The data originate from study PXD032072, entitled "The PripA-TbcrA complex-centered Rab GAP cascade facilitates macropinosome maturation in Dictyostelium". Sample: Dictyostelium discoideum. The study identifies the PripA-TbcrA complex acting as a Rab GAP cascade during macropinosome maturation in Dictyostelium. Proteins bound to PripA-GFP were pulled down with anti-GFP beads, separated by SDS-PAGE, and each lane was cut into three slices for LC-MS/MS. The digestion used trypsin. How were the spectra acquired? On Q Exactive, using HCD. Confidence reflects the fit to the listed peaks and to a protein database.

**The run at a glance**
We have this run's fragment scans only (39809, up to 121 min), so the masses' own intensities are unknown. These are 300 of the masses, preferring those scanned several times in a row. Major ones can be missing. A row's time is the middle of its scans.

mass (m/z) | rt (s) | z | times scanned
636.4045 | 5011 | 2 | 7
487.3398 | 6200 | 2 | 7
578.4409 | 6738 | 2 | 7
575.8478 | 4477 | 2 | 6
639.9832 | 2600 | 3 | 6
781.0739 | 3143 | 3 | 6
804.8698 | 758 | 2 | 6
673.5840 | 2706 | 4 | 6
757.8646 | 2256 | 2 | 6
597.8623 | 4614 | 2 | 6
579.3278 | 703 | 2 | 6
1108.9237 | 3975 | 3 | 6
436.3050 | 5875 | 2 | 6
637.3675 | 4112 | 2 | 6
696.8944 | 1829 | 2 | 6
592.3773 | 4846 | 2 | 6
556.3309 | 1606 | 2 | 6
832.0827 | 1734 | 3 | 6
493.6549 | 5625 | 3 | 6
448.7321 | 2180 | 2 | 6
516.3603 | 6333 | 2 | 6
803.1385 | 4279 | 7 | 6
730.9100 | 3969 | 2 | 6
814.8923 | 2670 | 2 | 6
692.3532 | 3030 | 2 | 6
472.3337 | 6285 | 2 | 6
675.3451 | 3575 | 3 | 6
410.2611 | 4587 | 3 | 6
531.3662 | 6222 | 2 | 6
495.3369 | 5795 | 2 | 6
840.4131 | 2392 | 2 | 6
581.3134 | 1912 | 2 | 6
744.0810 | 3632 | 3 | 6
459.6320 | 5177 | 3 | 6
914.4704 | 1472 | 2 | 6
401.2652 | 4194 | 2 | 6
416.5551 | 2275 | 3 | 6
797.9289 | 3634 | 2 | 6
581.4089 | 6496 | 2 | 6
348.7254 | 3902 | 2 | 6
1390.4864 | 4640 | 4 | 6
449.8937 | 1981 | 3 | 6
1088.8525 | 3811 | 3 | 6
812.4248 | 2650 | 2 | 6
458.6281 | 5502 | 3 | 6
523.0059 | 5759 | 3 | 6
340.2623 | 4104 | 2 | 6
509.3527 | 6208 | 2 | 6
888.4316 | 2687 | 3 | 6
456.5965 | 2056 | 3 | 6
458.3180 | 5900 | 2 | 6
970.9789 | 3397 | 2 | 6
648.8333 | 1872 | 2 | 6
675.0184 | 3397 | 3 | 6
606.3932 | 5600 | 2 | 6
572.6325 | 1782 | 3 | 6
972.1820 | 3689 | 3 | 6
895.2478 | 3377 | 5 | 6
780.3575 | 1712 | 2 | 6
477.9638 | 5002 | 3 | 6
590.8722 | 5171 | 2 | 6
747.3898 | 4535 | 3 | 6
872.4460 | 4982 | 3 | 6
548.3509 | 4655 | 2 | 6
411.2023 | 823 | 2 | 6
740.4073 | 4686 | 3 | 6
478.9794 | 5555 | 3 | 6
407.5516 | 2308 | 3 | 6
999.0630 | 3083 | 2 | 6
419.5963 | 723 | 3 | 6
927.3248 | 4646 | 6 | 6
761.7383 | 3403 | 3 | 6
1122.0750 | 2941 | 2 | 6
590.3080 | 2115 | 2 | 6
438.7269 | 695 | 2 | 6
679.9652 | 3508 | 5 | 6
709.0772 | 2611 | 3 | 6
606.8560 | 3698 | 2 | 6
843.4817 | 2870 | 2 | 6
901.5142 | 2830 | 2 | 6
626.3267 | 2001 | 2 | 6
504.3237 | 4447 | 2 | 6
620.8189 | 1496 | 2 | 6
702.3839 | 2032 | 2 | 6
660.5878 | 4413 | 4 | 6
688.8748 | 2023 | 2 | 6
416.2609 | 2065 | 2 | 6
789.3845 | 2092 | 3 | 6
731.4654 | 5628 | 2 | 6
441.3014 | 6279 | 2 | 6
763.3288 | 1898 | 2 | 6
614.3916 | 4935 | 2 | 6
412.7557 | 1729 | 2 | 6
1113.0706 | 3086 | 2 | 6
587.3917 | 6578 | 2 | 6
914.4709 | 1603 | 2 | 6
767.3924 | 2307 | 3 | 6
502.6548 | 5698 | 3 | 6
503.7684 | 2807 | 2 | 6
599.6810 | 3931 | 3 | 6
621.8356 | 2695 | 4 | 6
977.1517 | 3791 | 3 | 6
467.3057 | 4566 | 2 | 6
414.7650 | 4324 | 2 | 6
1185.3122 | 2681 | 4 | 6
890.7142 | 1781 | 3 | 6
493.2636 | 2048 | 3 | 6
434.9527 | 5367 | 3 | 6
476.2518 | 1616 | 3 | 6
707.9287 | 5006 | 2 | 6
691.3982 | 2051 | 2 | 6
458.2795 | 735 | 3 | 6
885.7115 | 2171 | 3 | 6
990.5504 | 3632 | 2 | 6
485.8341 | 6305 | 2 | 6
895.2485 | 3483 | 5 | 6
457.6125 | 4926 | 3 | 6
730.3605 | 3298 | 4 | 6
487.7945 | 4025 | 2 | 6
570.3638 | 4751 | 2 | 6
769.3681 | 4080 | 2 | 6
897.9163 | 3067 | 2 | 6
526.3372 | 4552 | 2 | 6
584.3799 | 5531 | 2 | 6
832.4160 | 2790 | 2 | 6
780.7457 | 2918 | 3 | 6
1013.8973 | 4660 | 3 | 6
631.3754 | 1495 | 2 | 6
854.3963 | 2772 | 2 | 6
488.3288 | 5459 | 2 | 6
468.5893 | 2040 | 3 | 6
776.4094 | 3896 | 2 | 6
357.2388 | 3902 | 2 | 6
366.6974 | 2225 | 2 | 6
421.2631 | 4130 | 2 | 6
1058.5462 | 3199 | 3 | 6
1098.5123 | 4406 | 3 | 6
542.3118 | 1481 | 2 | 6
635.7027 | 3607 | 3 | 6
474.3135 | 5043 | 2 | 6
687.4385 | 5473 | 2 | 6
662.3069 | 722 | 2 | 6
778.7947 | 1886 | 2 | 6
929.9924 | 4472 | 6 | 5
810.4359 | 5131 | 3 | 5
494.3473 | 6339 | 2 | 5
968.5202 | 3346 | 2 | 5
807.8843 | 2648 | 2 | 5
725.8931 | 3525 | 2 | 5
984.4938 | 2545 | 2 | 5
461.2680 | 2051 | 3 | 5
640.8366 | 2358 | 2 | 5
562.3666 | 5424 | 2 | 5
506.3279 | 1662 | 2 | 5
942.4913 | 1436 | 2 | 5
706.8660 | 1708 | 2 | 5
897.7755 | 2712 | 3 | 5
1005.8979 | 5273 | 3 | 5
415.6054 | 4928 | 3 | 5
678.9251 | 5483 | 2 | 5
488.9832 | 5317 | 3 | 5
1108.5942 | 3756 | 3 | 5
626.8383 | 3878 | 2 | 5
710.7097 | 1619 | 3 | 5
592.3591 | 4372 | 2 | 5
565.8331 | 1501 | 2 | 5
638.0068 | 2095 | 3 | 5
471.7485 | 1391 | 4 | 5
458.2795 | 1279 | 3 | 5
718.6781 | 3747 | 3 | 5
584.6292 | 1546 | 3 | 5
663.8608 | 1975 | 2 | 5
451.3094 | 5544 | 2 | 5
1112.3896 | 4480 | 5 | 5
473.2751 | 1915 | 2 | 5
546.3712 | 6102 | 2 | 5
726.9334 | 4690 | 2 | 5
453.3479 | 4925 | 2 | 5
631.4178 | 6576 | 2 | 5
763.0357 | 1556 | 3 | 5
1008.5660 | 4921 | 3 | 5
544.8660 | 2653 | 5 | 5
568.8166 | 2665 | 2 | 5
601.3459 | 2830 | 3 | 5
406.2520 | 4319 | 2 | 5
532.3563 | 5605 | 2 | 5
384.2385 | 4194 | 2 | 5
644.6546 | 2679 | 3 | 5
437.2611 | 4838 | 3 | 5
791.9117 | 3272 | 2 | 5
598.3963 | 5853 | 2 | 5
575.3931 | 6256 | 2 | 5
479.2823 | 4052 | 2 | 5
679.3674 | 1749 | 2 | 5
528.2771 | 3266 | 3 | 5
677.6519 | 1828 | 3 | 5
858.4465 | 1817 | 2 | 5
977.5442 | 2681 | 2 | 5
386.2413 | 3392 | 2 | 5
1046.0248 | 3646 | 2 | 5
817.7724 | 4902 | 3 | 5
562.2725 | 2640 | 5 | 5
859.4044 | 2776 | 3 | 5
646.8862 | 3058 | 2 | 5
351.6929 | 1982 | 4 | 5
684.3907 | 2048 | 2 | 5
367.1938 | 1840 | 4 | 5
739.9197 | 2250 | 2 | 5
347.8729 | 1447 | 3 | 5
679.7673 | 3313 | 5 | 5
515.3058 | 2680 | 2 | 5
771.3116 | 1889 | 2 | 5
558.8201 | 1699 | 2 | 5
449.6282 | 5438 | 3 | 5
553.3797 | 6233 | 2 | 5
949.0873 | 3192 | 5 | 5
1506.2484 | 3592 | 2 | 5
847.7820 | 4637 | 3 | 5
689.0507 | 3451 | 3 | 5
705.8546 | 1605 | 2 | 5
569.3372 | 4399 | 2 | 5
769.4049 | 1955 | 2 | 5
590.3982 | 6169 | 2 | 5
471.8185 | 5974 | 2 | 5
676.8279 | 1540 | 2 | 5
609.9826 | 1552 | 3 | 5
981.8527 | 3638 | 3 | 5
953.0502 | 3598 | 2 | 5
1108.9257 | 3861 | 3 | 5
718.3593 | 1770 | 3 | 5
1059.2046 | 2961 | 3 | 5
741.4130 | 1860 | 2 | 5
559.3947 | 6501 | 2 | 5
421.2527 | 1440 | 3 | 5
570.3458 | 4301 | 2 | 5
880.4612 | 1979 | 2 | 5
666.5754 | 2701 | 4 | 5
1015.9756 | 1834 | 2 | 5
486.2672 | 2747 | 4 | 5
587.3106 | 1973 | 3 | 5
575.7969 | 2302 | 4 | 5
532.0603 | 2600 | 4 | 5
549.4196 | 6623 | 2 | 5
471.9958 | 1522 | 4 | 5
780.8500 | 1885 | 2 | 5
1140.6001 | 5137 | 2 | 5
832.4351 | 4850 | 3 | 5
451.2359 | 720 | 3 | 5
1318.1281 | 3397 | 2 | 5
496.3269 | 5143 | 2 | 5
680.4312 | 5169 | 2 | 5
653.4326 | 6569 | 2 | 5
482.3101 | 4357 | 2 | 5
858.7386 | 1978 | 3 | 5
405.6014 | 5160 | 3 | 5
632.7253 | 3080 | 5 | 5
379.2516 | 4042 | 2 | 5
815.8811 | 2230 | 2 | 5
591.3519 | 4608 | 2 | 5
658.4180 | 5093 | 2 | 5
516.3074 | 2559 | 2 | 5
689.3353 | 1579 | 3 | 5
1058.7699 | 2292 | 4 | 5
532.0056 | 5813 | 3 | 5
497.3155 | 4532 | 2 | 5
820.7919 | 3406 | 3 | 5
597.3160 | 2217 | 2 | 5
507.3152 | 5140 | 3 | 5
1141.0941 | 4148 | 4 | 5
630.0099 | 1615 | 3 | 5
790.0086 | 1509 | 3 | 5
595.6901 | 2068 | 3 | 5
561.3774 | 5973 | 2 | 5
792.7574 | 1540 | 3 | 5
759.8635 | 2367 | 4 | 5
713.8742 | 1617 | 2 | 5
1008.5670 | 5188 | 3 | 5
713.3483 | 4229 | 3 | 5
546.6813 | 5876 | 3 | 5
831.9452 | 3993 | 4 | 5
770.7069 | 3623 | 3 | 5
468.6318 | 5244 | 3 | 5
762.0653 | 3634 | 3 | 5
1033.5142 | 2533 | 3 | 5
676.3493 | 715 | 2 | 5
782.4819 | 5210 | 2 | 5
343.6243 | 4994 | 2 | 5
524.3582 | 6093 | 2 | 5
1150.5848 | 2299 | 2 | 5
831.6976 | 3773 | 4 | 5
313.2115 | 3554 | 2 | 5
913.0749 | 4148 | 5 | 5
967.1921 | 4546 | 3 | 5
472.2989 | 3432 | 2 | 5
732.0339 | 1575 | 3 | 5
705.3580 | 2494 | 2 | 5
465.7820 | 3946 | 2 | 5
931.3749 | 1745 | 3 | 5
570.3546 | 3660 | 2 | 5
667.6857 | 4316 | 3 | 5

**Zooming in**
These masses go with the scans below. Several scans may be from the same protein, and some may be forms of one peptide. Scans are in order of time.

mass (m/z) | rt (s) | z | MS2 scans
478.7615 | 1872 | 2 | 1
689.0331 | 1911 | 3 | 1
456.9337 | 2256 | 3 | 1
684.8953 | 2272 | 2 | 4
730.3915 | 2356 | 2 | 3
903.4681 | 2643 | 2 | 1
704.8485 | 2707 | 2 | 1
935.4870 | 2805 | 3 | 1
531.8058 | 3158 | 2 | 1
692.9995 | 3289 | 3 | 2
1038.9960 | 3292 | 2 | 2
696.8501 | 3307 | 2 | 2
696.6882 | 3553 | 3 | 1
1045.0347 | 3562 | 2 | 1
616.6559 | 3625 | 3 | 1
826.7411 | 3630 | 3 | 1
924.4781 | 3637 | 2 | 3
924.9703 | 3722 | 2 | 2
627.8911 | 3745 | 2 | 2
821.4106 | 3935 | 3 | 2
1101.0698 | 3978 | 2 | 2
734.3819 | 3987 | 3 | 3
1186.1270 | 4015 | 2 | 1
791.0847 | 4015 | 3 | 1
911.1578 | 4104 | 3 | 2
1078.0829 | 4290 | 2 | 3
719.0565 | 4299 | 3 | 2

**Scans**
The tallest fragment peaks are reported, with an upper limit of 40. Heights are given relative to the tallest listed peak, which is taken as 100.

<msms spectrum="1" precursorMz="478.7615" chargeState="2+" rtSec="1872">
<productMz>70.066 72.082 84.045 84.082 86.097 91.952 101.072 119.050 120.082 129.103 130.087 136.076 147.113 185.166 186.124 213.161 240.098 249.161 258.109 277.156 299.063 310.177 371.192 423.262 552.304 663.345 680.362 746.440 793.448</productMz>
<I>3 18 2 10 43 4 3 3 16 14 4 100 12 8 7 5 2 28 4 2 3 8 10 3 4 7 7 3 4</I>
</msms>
Top candidate: YLQELYK, near certain, 98%
Fragment annotation: 84.045 = E-18 immonium | 84.082 = K-17 immonium | 86.097 = L/I immonium | 101.072 = Q immonium | 129.103 = y1-18 | 130.087 = y1-17 | 136.076 = Y immonium | 147.113 = y1 | 240.098 = int. QE-18 | 249.161 = a2 | 258.109 = int. QE | 277.156 = b2 | 310.177 = y2 | 371.192 = int. LQE | 423.262 = y3 | 552.304 = y4 | 680.362 = y5 | 793.448 = y6

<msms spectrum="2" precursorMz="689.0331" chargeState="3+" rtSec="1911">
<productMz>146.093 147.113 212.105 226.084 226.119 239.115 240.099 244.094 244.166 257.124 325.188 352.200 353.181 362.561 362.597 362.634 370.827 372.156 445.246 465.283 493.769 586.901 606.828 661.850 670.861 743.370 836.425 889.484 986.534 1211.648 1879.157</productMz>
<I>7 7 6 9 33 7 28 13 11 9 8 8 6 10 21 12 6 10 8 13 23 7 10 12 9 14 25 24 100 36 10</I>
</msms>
Top candidate: QQIINEQPQPPKYEQPK, very likely, 90%
Fragment annotation: 147.113 = y1 | 226.084 = int. NE-18 | 226.119 = int. QP | 239.115 = b2-18 | 240.099 = b2-17 | 244.094 = int. NE | 244.166 = y2 | 257.124 = b2 | 352.200 = b3-18 | 353.181 = b3-17 | 445.246 = y7^2+ | 465.283 = b4-18 | 493.769 = y8^2+ | 661.850 = y11-17^2+ | 743.370 = int. PPKYEQ | 836.425 = b7-18 | 889.484 = y7 | 986.534 = y8 | 1211.648 = y10

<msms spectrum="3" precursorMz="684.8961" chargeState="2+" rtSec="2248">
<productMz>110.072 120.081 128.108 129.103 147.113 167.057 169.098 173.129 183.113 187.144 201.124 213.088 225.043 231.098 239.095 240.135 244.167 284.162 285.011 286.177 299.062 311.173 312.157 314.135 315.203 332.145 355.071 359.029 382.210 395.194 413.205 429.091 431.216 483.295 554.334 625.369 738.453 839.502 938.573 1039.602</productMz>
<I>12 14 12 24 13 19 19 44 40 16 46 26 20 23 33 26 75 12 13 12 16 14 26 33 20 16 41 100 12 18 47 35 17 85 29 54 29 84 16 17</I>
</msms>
Top candidate: VTETVTIAAPAAPK, near certain, 99%
Fragment annotation: 129.103 = y1-18 | 147.113 = y1 | 169.098 = int. AP | 173.129 = a2 | 183.113 = b2-18 | 201.124 = b2 | 213.088 = int. TE-18 | 231.098 = int. TE | 240.135 = int. AAP | 244.167 = y2 | 286.177 = int. TIA | 311.173 = int. AAPA | 312.157 = b3-18 | 314.135 = int. TET-18 | 315.203 = y3 | 332.145 = int. TET | 413.205 = b4-18 | 431.216 = b4 | 483.295 = y5 | 554.334 = y6 | 625.369 = y7 | 738.453 = y8 | 839.502 = y9 | 938.573 = y10

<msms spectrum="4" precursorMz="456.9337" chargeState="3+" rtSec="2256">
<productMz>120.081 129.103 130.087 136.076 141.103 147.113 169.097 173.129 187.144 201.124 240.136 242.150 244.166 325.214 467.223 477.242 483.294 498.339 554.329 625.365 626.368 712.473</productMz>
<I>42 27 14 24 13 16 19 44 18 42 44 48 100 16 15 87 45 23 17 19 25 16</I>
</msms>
The same neutral mass as scan 3, at another charge and at about the same time. Shared peaks include that scan's b2, y1, y2, y5, y6 and y7.
Top candidate: VTETVTIAAPAAPK, very likely, 90%
Fragment annotation: 129.103 = y1-18 | 130.087 = y1-17 | 141.103 = int. AP-28 | 147.113 = y1 | 169.097 = int. AP | 173.129 = a2 | 201.124 = b2 | 240.136 = int. AAP | 242.150 = y5^2+ | 244.166 = y2 | 483.294 = y5 | 554.329 = y6 | 625.365 = y7

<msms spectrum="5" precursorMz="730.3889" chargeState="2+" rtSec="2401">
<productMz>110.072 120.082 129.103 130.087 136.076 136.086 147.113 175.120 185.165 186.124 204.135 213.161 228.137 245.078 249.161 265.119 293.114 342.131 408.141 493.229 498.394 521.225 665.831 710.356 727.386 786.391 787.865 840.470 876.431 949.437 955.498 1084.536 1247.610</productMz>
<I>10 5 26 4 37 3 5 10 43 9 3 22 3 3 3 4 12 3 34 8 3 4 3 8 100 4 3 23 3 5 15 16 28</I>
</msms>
Top candidate: VIYEDIPNNNIR, near certain, 99%
Fragment annotation: 136.076 = Y immonium | 175.120 = y1 | 185.165 = a2 | 213.161 = b2 | 228.137 = int. NI | 245.078 = int. ED | 265.119 = int. YE-28 | 293.114 = int. YE | 408.141 = int. YED | 521.225 = int. IYED | 710.356 = y6-17 | 727.386 = y6 | 840.470 = y7 | 955.498 = y8 | 1084.536 = y9 | 1247.610 = y10

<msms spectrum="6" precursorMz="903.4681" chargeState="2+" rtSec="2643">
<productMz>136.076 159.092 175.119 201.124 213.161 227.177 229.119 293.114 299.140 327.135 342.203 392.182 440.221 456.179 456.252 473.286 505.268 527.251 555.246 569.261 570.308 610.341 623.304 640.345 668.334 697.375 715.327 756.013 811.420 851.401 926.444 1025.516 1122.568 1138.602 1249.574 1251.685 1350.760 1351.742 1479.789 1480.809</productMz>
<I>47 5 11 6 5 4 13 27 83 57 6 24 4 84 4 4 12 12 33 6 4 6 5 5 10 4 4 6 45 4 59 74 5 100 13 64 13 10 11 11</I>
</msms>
Top candidate: YYEVILVDNSHNAIR, near certain, 99%
Fragment annotation: 136.076 = Y immonium | 175.119 = y1 | 201.124 = int. EV-28 | 213.161 = int. VI | 227.177 = int. IL | 229.119 = int. EV | 293.114 = int. YE | 299.140 = a2 | 327.135 = b2 | 342.203 = int. EVI | 392.182 = int. YEV | 456.179 = b3 | 456.252 = y4-17 | 473.286 = y4 | 505.268 = int. YEVI | 527.251 = a4 | 555.246 = b4 | 610.341 = y5 | 668.334 = b5 | 697.375 = y6 | 811.420 = y7 | 926.444 = y8 | 1025.516 = y9 | 1138.602 = y10 | 1251.685 = y11 | 1350.760 = y12 | 1479.789 = y13

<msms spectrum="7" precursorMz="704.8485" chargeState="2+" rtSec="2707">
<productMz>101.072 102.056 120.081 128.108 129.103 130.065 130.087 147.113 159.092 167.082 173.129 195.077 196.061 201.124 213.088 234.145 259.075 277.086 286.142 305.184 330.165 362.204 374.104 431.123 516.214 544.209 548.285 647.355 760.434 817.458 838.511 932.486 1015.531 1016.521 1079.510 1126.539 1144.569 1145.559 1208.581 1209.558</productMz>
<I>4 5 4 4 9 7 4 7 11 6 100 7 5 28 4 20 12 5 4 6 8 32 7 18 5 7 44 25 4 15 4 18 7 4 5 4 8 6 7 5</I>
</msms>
Top candidate: SIEM[+15.9949]DGLVWGASK, near certain, 99%
Fragment annotation: 102.056 = E immonium | 129.103 = y1-18 | 130.087 = y1-17 | 147.113 = y1 | 159.092 = W immonium | 173.129 = a2 | 201.124 = b2 | 234.145 = y2 | 259.075 = int. EM[+15.9949]-18 | 277.086 = int. EM[+15.9949] | 286.142 = int. DGL | 305.184 = y3 | 330.165 = b3 | 362.204 = y4 | 548.285 = y5 | 647.355 = y6 | 760.434 = y7 | 817.458 = y8 | 932.486 = y9 | 1079.510 = y10 | 1144.569 = y11-64

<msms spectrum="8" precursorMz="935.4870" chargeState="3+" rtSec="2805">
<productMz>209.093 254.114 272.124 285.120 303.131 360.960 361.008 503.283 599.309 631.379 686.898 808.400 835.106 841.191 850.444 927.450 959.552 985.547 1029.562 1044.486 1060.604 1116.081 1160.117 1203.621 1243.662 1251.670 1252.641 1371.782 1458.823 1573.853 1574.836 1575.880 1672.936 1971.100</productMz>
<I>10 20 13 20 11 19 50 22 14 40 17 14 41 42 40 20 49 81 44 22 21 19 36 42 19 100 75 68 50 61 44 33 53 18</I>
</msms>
Top candidate: SSQPSSSSSPSIVDSPTLTSQIKDQIK, very likely, 90%
Fragment annotation: 254.114 = int. PSS-18 | 272.124 = int. PSS | 285.120 = b3-18 | 303.131 = b3 | 503.283 = y4 | 599.309 = int. PSIVDS | 631.379 = y5 | 959.552 = y8 | 985.547 = y18^2+ | 1060.604 = y9 | 1116.081 = y21^2+ | 1251.670 = y24^2+ | 1371.782 = y12 | 1458.823 = y13 | 1573.853 = y14 | 1672.936 = y15

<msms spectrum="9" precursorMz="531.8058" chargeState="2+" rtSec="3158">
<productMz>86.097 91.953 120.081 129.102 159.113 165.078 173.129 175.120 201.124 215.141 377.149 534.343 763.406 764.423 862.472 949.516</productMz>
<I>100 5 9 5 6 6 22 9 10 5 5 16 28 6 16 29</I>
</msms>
Top candidate: ISVNDFVLR, near certain, 99%
Fragment annotation: 86.097 = L/I immonium | 120.081 = F immonium | 173.129 = a2 | 175.120 = y1 | 201.124 = b2 | 377.149 = int. NDF | 534.343 = y4 | 763.406 = y6 | 949.516 = y8

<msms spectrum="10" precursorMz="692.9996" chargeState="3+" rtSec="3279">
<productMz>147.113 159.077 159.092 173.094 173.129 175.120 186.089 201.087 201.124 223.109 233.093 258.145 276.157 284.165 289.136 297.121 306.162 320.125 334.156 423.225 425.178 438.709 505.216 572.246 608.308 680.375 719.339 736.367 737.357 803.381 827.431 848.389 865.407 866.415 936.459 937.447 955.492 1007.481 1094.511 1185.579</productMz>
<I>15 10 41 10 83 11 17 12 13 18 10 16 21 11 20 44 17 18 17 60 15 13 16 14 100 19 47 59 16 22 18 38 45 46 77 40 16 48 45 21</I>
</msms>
Top candidate: WFNTIASYSAAEQGQFEK, near certain, 99%
Fragment annotation: 147.113 = y1 | 159.077 = int. AS | 159.092 = W immonium | 173.094 = int. AE-28 | 186.089 = int. QG | 201.087 = int. AE | 258.145 = y2-18 | 276.157 = y2 | 306.162 = a2 | 334.156 = b2 | 423.225 = y3 | 608.308 = y5 | 719.339 = y6-17 | 736.367 = y6 | 803.381 = b7-17 | 848.389 = y7-17 | 865.407 = y7 | 866.415 = y7 isotope | 936.459 = y8 | 937.447 = y17-17^2+ | 1007.481 = y9 | 1094.511 = y10

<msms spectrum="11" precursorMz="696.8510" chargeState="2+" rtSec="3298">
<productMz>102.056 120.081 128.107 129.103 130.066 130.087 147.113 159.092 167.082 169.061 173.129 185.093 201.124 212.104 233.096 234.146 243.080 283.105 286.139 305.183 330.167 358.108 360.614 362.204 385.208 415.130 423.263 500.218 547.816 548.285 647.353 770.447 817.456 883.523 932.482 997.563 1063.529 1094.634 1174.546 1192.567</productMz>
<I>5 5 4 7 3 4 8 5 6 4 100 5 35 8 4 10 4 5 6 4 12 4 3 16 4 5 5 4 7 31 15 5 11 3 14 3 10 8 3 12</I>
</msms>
Against scan 7, the neutral mass is about 15.99 Da lighter. The peaks in common include scan 7's y1, y2, y3, y4, y5, y6, y8 and y9. Shifted by that mass: that scan's y10 to 1063.529.
Top candidate: SIEMDGLVWGASK, near certain, 99%
Fragment annotation: 102.056 = E immonium | 129.103 = y1-18 | 130.087 = y1-17 | 147.113 = y1 | 159.092 = W immonium | 173.129 = a2 | 201.124 = b2 | 234.146 = y2 | 286.139 = int. DGL | 305.183 = y3 | 330.167 = b3 | 362.204 = y4 | 385.208 = int. DGLV | 548.285 = y5 | 647.353 = y6 | 817.456 = y8 | 932.482 = y9 | 1063.529 = y10 | 1192.567 = y11

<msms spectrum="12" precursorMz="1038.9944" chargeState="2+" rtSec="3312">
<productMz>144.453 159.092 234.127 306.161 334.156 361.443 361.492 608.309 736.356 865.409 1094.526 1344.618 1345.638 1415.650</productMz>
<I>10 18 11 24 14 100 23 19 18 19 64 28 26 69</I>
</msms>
The same neutral mass as scan 10, in a different charge state. The peaks in common include scan 10's b2, y5, y6, y7 and y10.
Top candidate: WFNTIASYSAAEQGQFEK, very likely, 90%
Fragment annotation: 159.092 = W immonium | 306.161 = a2 | 334.156 = b2 | 608.309 = y5 | 736.356 = y6 | 865.409 = y7 | 1094.526 = y10 | 1344.618 = y12 | 1415.650 = y13

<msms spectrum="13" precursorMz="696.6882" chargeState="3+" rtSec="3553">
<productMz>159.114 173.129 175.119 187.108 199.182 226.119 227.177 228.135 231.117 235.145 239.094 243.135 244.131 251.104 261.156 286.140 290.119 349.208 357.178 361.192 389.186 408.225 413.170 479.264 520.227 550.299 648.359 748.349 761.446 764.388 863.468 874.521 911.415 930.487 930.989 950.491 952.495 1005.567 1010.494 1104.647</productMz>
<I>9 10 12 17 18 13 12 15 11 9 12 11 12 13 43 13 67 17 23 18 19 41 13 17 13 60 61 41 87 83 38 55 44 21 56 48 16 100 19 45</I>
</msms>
Top candidate: IKDFEDYVQSVDVAAFNK, near certain, 99%
Fragment annotation: 244.131 = y2-17 | 261.156 = y2 | 286.140 = int. DVA | 357.178 = int. DVAA | 408.225 = y3 | 479.264 = y4 | 550.299 = y5 | 748.349 = b6 | 764.388 = y7 | 863.468 = y8 | 911.415 = b7 | 950.491 = y9 | 1010.494 = b8

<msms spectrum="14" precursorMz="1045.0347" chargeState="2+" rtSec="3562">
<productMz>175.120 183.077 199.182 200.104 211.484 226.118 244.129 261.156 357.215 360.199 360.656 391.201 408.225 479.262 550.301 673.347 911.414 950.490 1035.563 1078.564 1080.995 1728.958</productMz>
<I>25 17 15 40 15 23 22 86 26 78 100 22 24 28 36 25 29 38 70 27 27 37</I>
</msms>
Top candidate: IKDFEDYVQSVDVAAFNK at M+1, very likely, 90%
Fragment annotation: 244.129 = y2-17 | 261.156 = y2 | 357.215 = b3 | 391.201 = y3-17 | 408.225 = y3 | 479.262 = y4 | 550.301 = y5 | 911.414 = b7 | 950.490 = y9 | 1078.564 = y10

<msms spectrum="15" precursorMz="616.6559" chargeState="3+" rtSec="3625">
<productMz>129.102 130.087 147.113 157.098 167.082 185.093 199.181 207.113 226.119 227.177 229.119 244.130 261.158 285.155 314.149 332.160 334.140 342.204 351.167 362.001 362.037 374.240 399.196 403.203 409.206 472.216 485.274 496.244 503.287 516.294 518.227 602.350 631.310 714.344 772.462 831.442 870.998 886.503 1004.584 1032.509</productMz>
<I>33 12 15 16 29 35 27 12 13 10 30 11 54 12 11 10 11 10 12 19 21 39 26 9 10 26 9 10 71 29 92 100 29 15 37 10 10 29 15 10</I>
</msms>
Top candidate: PSFADLTTENGLVELNK, near certain, 99%
Fragment annotation: 129.102 = y1-18 | 130.087 = y1-17 | 147.113 = y1 | 157.098 = a2 | 167.082 = b2-18 | 185.093 = b2 | 229.119 = int. DL | 244.130 = y2-17 | 261.158 = y2 | 285.155 = int. NGL | 314.149 = b3-18 | 332.160 = b3 | 334.140 = int. FAD | 342.204 = int. LVE | 374.240 = y3 | 403.203 = b4 | 485.274 = y4-18 | 503.287 = y4 | 518.227 = b5 | 602.350 = y5 | 631.310 = b6 | 714.344 = b7-18 | 772.462 = y7 | 886.503 = y8

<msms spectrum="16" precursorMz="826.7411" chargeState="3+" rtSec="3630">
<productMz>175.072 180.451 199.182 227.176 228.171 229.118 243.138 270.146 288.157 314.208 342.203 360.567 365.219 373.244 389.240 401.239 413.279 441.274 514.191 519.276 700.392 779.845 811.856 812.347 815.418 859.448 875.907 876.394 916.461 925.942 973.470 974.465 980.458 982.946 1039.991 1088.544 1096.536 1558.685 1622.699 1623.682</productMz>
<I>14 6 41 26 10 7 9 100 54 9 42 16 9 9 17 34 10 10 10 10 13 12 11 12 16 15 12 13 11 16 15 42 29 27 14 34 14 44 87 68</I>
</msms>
Top candidate: SSILLDVKPWDDETDM[+15.9949]VELEK, very likely, 90%
Fragment annotation: 175.072 = b2 | 199.182 = int. IL-28 | 227.176 = int. IL | 228.171 = int. VK | 229.118 = int. LD | 270.146 = b3-18 | 288.157 = b3 | 314.208 = int. SIL | 342.203 = int. LLD | 373.244 = a4 | 389.240 = y3 | 401.239 = b4 | 441.274 = int. LLDV | 700.392 = y6-64 | 811.856 = y13^2+ | 815.418 = y7-64 | 875.907 = y14^2+ | 916.461 = y8-64 | 980.458 = y8 | 982.946 = y16^2+ | 1558.685 = y13-64 | 1622.699 = y13

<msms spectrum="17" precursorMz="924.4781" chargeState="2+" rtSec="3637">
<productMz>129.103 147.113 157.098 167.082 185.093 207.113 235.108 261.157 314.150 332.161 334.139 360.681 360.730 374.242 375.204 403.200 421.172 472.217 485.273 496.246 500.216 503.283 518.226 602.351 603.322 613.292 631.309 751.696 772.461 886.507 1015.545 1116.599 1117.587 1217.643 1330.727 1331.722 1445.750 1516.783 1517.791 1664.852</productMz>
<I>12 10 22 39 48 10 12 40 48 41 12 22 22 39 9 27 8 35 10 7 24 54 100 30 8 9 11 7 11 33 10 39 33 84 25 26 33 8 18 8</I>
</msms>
Same neutral mass as scan 15, at another charge and at about the same time. Shared peaks include scan 15's b6, y1, y2, y3, y4, y5, y7 and y8.
Top candidate: PSFADLTTENGLVELNK, near certain, 99%
Fragment annotation: 129.103 = y1-18 | 147.113 = y1 | 157.098 = a2 | 167.082 = b2-18 | 185.093 = b2 | 207.113 = int. SF-28 | 235.108 = int. SF | 261.157 = y2 | 314.150 = b3-18 | 332.161 = b3 | 334.139 = int. FAD | 374.242 = y3 | 375.204 = a4 | 403.200 = b4 | 421.172 = int. SFAD | 485.273 = y4-18 | 500.216 = b5-18 | 503.283 = y4 | 518.226 = b5 | 602.351 = y5 | 613.292 = b6-18 | 631.309 = b6 | 772.461 = y7 | 886.507 = y8 | 1015.545 = y9 | 1116.599 = y10 | 1217.643 = y11 | 1330.727 = y12 | 1331.722 = y12 isotope | 1445.750 = y13 | 1516.783 = y14

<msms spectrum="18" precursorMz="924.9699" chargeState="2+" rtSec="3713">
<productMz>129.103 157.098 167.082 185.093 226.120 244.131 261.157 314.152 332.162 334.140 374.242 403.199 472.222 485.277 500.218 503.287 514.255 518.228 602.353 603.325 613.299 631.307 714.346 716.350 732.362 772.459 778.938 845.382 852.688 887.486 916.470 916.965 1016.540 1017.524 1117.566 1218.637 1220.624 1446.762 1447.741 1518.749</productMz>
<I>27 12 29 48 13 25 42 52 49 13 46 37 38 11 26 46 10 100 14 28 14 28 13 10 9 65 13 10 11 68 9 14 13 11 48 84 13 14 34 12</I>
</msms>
Against scan 15, this peptide measures about 0.98 Da heavier. Recurring here: scan 15's b4, b5, b6, y2, y3, y4, y5 and y7. Moved by the same mass: scan 15's y8 to 887.486.
Top candidate: PSFADLTTEN[+0.9840]GLVELNK, near certain, 99%
Fragment annotation: 129.103 = y1-18 | 157.098 = a2 | 167.082 = b2-18 | 185.093 = b2 | 244.131 = y2-17 | 261.157 = y2 | 314.152 = b3-18 | 332.162 = b3 | 334.140 = int. FAD | 374.242 = y3 | 403.199 = b4 | 485.277 = y4-18 | 500.218 = b5-18 | 503.287 = y4 | 518.228 = b5 | 602.353 = y5 | 613.299 = b6-18 | 631.307 = b6 | 714.346 = b7-18 | 732.362 = b7 | 772.459 = y7 | 887.486 = y8 | 1016.540 = y9 | 1117.566 = y10 | 1218.637 = y11

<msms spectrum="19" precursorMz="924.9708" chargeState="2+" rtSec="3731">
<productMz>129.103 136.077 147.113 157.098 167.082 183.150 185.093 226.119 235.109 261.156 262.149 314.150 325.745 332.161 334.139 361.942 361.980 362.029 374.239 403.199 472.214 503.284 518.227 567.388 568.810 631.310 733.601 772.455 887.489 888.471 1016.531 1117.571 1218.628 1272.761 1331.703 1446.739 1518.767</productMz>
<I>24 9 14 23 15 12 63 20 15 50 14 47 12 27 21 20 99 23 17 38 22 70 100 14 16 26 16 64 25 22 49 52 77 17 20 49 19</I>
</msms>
Same precursor as scan 18 and at about the same time. The peaks in common include scan 18's y2, y3, y4, y7, y8, y9, y10 and y11.
Top candidate: PSFADLTTEN[+0.9840]GLVELNK, near certain, 99%
Fragment annotation: 129.103 = y1-18 | 147.113 = y1 | 157.098 = a2 | 167.082 = b2-18 | 185.093 = b2 | 235.109 = int. SF | 261.156 = y2 | 314.150 = b3-18 | 332.161 = b3 | 334.139 = int. FAD | 374.239 = y3 | 403.199 = b4 | 503.284 = y4 | 518.227 = b5 | 631.310 = b6 | 772.455 = y7 | 887.489 = y8 | 1016.531 = y9 | 1117.571 = y10 | 1218.628 = y11 | 1331.703 = y12 | 1446.739 = y13

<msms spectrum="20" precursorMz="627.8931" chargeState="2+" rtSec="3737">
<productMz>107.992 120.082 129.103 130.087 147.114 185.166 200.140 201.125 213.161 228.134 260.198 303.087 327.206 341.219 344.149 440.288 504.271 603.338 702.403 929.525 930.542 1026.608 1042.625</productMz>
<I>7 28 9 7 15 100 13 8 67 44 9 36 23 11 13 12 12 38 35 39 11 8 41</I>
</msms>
Top candidate: LVINLVVEDLK, near certain, 99%
Fragment annotation: 129.103 = y1-18 | 130.087 = y1-17 | 147.114 = y1 | 185.166 = a2 | 200.140 = int. IN-28 | 213.161 = b2 | 228.134 = int. IN | 260.198 = y2 | 327.206 = int. VIN | 341.219 = int. INL | 344.149 = int. VED | 440.288 = b4 | 504.271 = y4 | 603.338 = y5 | 702.403 = y6 | 929.525 = y8 | 1042.625 = y9

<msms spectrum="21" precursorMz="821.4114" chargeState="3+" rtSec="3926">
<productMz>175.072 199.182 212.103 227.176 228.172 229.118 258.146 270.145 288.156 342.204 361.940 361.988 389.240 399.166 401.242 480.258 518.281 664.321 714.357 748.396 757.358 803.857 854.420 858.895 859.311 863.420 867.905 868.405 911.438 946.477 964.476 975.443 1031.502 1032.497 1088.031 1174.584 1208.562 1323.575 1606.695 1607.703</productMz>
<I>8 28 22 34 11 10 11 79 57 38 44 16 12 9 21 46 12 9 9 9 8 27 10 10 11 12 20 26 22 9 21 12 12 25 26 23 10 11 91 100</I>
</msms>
Relative to scan 16, the neutral mass is about 15.99 Da lighter. Recurring here: that scan's b2, b3, b4 and y3. Moved by the same mass, divided by the ion's charge: that scan's y8 to 964.476, y13 to 1606.695, y13^2+ to 803.857, y14^2+ to 867.905.
Top candidate: SSILLDVKPWDDETDMVELEK, near certain, 99%
Fragment annotation: 175.072 = b2 | 199.182 = int. IL-28 | 227.176 = int. IL | 228.172 = int. VK | 229.118 = int. LD | 258.146 = y2-18 | 270.145 = b3-18 | 288.156 = b3 | 342.204 = int. LLD | 389.240 = y3 | 399.166 = int. PWD | 401.242 = b4 | 518.281 = y4 | 748.396 = y6 | 803.857 = y13^2+ | 858.895 = y14-18^2+ | 863.420 = y7 | 867.905 = y14^2+ | 868.405 = y14^2+ isotope | 964.476 = y8 | 1031.502 = y17^2+ | 1088.031 = y18^2+ | 1323.575 = y11 | 1606.695 = y13 | 1607.703 = y13 isotope

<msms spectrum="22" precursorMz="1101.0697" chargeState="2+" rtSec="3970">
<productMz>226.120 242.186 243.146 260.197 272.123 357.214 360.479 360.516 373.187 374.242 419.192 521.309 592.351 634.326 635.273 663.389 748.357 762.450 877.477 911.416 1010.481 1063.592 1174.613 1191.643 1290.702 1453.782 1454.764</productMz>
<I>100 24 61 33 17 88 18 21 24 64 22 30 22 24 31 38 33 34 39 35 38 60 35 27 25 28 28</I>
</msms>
Against scan 13, this peptide measures about 113.08 Da heavier. Shared peaks include that scan's b6, b7 and b8. Shifted by that mass: scan 13's y2 to 374.242 (y3 here), y3 to 521.309 (y4 here), y4 to 592.351 (y5 here), y5 to 663.389 (y6 here), y7 to 877.477 (y8 here).
Top candidate: IKDFEDYVQSVDVAAFNKI, near certain, 99%
Fragment annotation: 242.186 = b2 | 243.146 = int. NK | 260.197 = y2 | 357.214 = b3 | 374.242 = y3 | 521.309 = y4 | 592.351 = y5 | 663.389 = y6 | 748.357 = b6 | 762.450 = y7 | 877.477 = y8 | 911.416 = b7 | 1010.481 = b8 | 1063.592 = y10 | 1174.613 = y11-17 | 1191.643 = y11 | 1290.702 = y12 | 1453.782 = y13

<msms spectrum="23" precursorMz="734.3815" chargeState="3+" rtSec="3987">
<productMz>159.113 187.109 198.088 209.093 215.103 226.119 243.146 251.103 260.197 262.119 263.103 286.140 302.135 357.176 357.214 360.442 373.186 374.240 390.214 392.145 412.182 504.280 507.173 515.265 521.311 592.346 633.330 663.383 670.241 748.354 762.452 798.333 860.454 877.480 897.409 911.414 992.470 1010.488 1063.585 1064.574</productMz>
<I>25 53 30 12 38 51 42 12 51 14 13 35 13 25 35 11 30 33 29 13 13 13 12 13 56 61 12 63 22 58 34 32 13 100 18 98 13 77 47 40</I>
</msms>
The same neutral mass as scan 22, in a different charge state and at about the same time. Shared peaks include that scan's y2, y3, y4, y5, y6, y7, y8 and y10.
Top candidate: IKDFEDYVQSVDVAAFNKI, near certain, 99%
Fragment annotation: 159.113 = int. SV-28 | 187.109 = int. SV | 215.103 = int. VD | 243.146 = int. NK | 260.197 = y2 | 262.119 = int. FN | 263.103 = int. DF | 286.140 = int. DVA | 302.135 = int. SVD | 357.176 = int. DVAA | 357.214 = b3 | 374.240 = y3 | 390.214 = int. FNK | 392.145 = int. DFE | 504.280 = b4 | 507.173 = int. DFED | 521.311 = y4 | 592.346 = y5 | 633.330 = b5 | 663.383 = y6 | 748.354 = b6 | 762.452 = y7 | 860.454 = y8-17 | 877.480 = y8 | 911.414 = b7 | 992.470 = b8-18 | 1010.488 = b8 | 1063.585 = y10

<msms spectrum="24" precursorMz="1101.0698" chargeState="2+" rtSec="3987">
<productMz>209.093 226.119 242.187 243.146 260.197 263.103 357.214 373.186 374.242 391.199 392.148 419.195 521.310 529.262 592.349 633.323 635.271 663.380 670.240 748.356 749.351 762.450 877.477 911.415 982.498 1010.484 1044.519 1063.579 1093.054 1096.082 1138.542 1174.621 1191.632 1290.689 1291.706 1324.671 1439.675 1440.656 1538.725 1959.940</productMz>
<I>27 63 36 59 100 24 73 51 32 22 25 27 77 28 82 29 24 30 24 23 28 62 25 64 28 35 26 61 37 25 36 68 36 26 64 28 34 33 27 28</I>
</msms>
Same precursor as scan 22 and at about the same time. Shared peaks include that scan's y4, y5, y6, y7, y8, y10, y11 and y12.
Top candidate: IKDFEDYVQSVDVAAFNKI, near certain, 99%
Fragment annotation: 242.187 = b2 | 243.146 = int. NK | 260.197 = y2 | 263.103 = int. DF | 357.214 = b3 | 374.242 = y3 | 391.199 = int. KDF | 392.148 = int. DFE | 521.310 = y4 | 592.349 = y5 | 633.323 = b5 | 663.380 = y6 | 748.356 = b6 | 762.450 = y7 | 877.477 = y8 | 911.415 = b7 | 1010.484 = b8 | 1044.519 = y18^2+ | 1063.579 = y10 | 1138.542 = b9 | 1174.621 = y11-17 | 1191.632 = y11 | 1290.689 = y12 | 1439.675 = b12 | 1538.725 = b13 | 1959.940 = y17

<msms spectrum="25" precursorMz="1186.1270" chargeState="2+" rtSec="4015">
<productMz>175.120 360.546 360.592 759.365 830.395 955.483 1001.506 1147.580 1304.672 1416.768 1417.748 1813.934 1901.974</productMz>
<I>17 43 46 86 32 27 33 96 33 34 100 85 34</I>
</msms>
Top candidate: LANTASPSNVLGVFGLAPQTEER, very likely, 90%
Fragment annotation: 175.120 = y1 | 759.365 = y6 | 830.395 = y7 | 955.483 = b10 | 1147.580 = y10 | 1416.768 = y13 | 1813.934 = y17

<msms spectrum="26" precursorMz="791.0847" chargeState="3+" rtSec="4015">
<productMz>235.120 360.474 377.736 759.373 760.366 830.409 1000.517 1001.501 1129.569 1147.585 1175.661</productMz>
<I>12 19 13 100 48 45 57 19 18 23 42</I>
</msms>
The same neutral mass as scan 25, at another charge and at about the same time. The peaks in common include that scan's y6, y7 and y10.
Top candidate: LANTASPSNVLGVFGLAPQTEER, toss-up, 60%
Fragment annotation: 759.373 = y6 | 830.409 = y7 | 1000.517 = y9 | 1147.585 = y10

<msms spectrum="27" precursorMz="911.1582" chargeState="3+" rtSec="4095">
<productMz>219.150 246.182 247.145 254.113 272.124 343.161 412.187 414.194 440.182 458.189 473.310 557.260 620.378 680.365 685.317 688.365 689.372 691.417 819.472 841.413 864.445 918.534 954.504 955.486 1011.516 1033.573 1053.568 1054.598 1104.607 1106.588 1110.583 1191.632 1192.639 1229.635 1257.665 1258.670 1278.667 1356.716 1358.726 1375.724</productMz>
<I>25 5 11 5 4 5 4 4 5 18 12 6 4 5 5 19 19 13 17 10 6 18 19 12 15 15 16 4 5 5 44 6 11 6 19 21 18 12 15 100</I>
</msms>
Top candidate: FVSDKTYIVGFVPSSADVQAFNLVK, near certain, 99%
Fragment annotation: 219.150 = a2 | 246.182 = y2 | 247.145 = b2 | 254.113 = int. PSS-18 | 272.124 = int. PSS | 343.161 = int. DVQ | 458.189 = int. PSSAD | 473.310 = y4 | 557.260 = int. PSSADV | 620.378 = y5 | 688.365 = y13^2+ | 691.417 = y6 | 819.472 = y7 | 841.413 = b7 | 918.534 = y8 | 954.504 = b8 | 1033.573 = y9 | 1053.568 = b9 | 1104.607 = y10 | 1110.583 = b10 | 1191.632 = y11 | 1257.665 = b11 | 1258.670 = b11 isotope | 1278.667 = y12 | 1356.716 = b12 | 1375.724 = y13

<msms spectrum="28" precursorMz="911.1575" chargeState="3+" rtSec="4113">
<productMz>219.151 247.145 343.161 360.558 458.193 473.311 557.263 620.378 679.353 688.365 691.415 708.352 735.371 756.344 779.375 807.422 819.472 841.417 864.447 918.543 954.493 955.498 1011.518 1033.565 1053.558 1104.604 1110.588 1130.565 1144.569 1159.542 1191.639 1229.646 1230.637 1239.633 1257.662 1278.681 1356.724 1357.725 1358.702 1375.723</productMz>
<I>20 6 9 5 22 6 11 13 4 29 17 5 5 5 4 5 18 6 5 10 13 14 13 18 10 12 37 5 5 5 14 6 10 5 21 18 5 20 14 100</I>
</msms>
The same precursor as scan 27 and at about the same time. Shared peaks include scan 27's y7, y8, y9, y10, y11, y12, y13 and y13^2+.
Top candidate: FVSDKTYIVGFVPSSADVQAFNLVK, near certain, 99%
Fragment annotation: 219.151 = a2 | 247.145 = b2 | 343.161 = int. DVQ | 473.311 = y4 | 620.378 = y5 | 679.353 = y13-18^2+ | 688.365 = y13^2+ | 691.415 = y6 | 819.472 = y7 | 841.417 = b7 | 918.543 = y8 | 954.493 = b8 | 955.498 = b8 isotope | 1033.565 = y9 | 1053.558 = b9 | 1104.604 = y10 | 1110.588 = b10 | 1191.639 = y11 | 1239.633 = b11-18 | 1257.662 = b11 | 1278.681 = y12 | 1356.724 = b12 | 1357.725 = y13-18 | 1358.702 = y13-17 | 1375.723 = y13

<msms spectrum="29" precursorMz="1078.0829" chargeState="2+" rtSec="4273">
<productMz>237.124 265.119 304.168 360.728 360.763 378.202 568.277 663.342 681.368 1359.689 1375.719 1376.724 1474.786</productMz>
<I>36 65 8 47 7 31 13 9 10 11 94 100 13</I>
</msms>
Compared with scan 28, this peptide measures about 576.30 Da lighter. Shared peaks include that scan's y13. Moved by the same mass: that scan's b7 to 265.119 (b2 here), b8 to 378.202 (b3 here).
Top candidate: TYIVGFVPSSADVQAFNLVK, toss-up, 60%
Fragment annotation: 237.124 = a2 | 265.119 = b2 | 304.168 = int. VGF | 378.202 = b3 | 1375.719 = y13 | 1376.724 = y13 isotope | 1474.786 = y14

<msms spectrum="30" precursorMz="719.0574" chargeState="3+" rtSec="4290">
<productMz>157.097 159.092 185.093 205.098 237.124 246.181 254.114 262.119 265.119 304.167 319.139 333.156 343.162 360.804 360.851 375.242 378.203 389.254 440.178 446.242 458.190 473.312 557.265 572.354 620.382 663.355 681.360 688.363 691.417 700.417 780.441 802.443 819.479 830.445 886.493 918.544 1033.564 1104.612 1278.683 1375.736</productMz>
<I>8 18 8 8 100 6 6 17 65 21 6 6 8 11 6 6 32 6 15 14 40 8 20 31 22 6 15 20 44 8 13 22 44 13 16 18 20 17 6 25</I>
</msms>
Compared with scan 28, this peptide measures about 576.30 Da lighter. Recurring here: that scan's y6, y7, y8, y9, y10, y12, y13 and y13^2+. Moved by the same mass: scan 28's b7 to 265.119 (b2 here), b11 to 681.360 (b6 here), b12 to 780.441 (b7 here).
Top candidate: TYIVGFVPSSADVQAFNLVK, near certain, 99%
Fragment annotation: 157.097 = int. VG | 185.093 = int. PS | 205.098 = int. GF | 237.124 = a2 | 246.181 = y2 | 262.119 = int. FN | 265.119 = b2 | 304.167 = int. VGF | 333.156 = int. AFN | 343.162 = int. DVQ | 378.203 = b3 | 446.242 = int. VQAF | 458.190 = int. PSSAD | 473.312 = y4 | 620.382 = y5 | 663.355 = b6-18 | 681.360 = b6 | 688.363 = y13^2+ | 691.417 = y6 | 780.441 = b7 | 802.443 = y7-17 | 819.479 = y7 | 918.544 = y8 | 1033.564 = y9 | 1104.612 = y10 | 1278.683 = y12 | 1375.736 = y13

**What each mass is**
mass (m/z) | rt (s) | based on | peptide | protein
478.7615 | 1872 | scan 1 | YLQELYK | rpl15-1
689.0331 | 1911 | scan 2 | QQIINEQPQPPKYEQPK | pdhX
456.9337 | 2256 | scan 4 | VTETVTIAAPAAPK | efa1B
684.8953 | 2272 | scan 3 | VTETVTIAAPAAPK | efa1B
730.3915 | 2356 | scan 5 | VIYEDIPNNNIR | pdhX
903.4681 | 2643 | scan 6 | YYEVILVDNSHNAIR | rpl15-1
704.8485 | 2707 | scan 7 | SIEM[+15.9949]DGLVWGASK | efa1B
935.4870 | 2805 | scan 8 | SSQPSSSSSPSIVDSPTLTSQIKDQIK | pdhX
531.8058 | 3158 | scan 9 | ISVNDFVLR | pdhX
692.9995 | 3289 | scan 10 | WFNTIASYSAAEQGQFEK | efa1B
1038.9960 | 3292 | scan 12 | WFNTIASYSAAEQGQFEK | efa1B
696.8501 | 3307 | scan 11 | SIEMDGLVWGASK | efa1B
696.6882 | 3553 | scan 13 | IKDFEDYVQSVDVAAFNK | efa1B
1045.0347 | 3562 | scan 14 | IKDFEDYVQSVDVAAFNK at M+1 | efa1B
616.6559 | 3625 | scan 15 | PSFADLTTENGLVELNK | efa1B
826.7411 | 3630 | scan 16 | SSILLDVKPWDDETDM[+15.9949]VELEK | efa1B
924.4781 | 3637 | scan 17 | PSFADLTTENGLVELNK | efa1B
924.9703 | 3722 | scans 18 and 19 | PSFADLTTEN[+0.9840]GLVELNK | efa1B
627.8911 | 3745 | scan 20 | LVINLVVEDLK | efa1B
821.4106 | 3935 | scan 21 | SSILLDVKPWDDETDMVELEK | efa1B
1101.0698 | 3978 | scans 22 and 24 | IKDFEDYVQSVDVAAFNKI | efa1B
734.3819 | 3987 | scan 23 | IKDFEDYVQSVDVAAFNKI | efa1B
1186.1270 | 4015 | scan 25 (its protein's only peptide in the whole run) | LANTASPSNVLGVFGLAPQTEER | tra2 (rests on one peptide)
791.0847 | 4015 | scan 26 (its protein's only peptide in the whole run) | LANTASPSNVLGVFGLAPQTEER (uncertain) | tra2, if the peptide is right (rests on one peptide)
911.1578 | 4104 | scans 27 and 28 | FVSDKTYIVGFVPSSADVQAFNLVK | efa1B
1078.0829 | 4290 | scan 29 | TYIVGFVPSSADVQAFNLVK (uncertain) | efa1B, if the peptide is right
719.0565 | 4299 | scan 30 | TYIVGFVPSSADVQAFNLVK | efa1B

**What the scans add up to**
- Scans 1 and 6: 2 peptides of Large ribosomal subunit protein eL15 (rpl15-1, Q86K01). These scans cover residues 6-12 and 129-143 of its 205 residues.
- Scans 2, 5, 8 and 9: 4 peptides of Pyruvate dehydrogenase complex subunit homolog DDB_G0271564, mitochondrial (pdhX, Q86AD5). These scans cover residues 87-113, 127-138, 179-187 and 357-373 of its 413 residues.
- Scans 3, 4, 7, 10, 11, 12, 13, 14, 15, 16, 17, 18, 19, 20, 21, 22, 23, 24, 27, 28 and 30: 10 peptides of Elongation factor 1-beta (efa1B, Q9GRF8). These scans cover residues 2-43, 57-88, 131-151, 155-167, 178-188 and 198-216 of its 216 residues. Scan 29 may belong here too.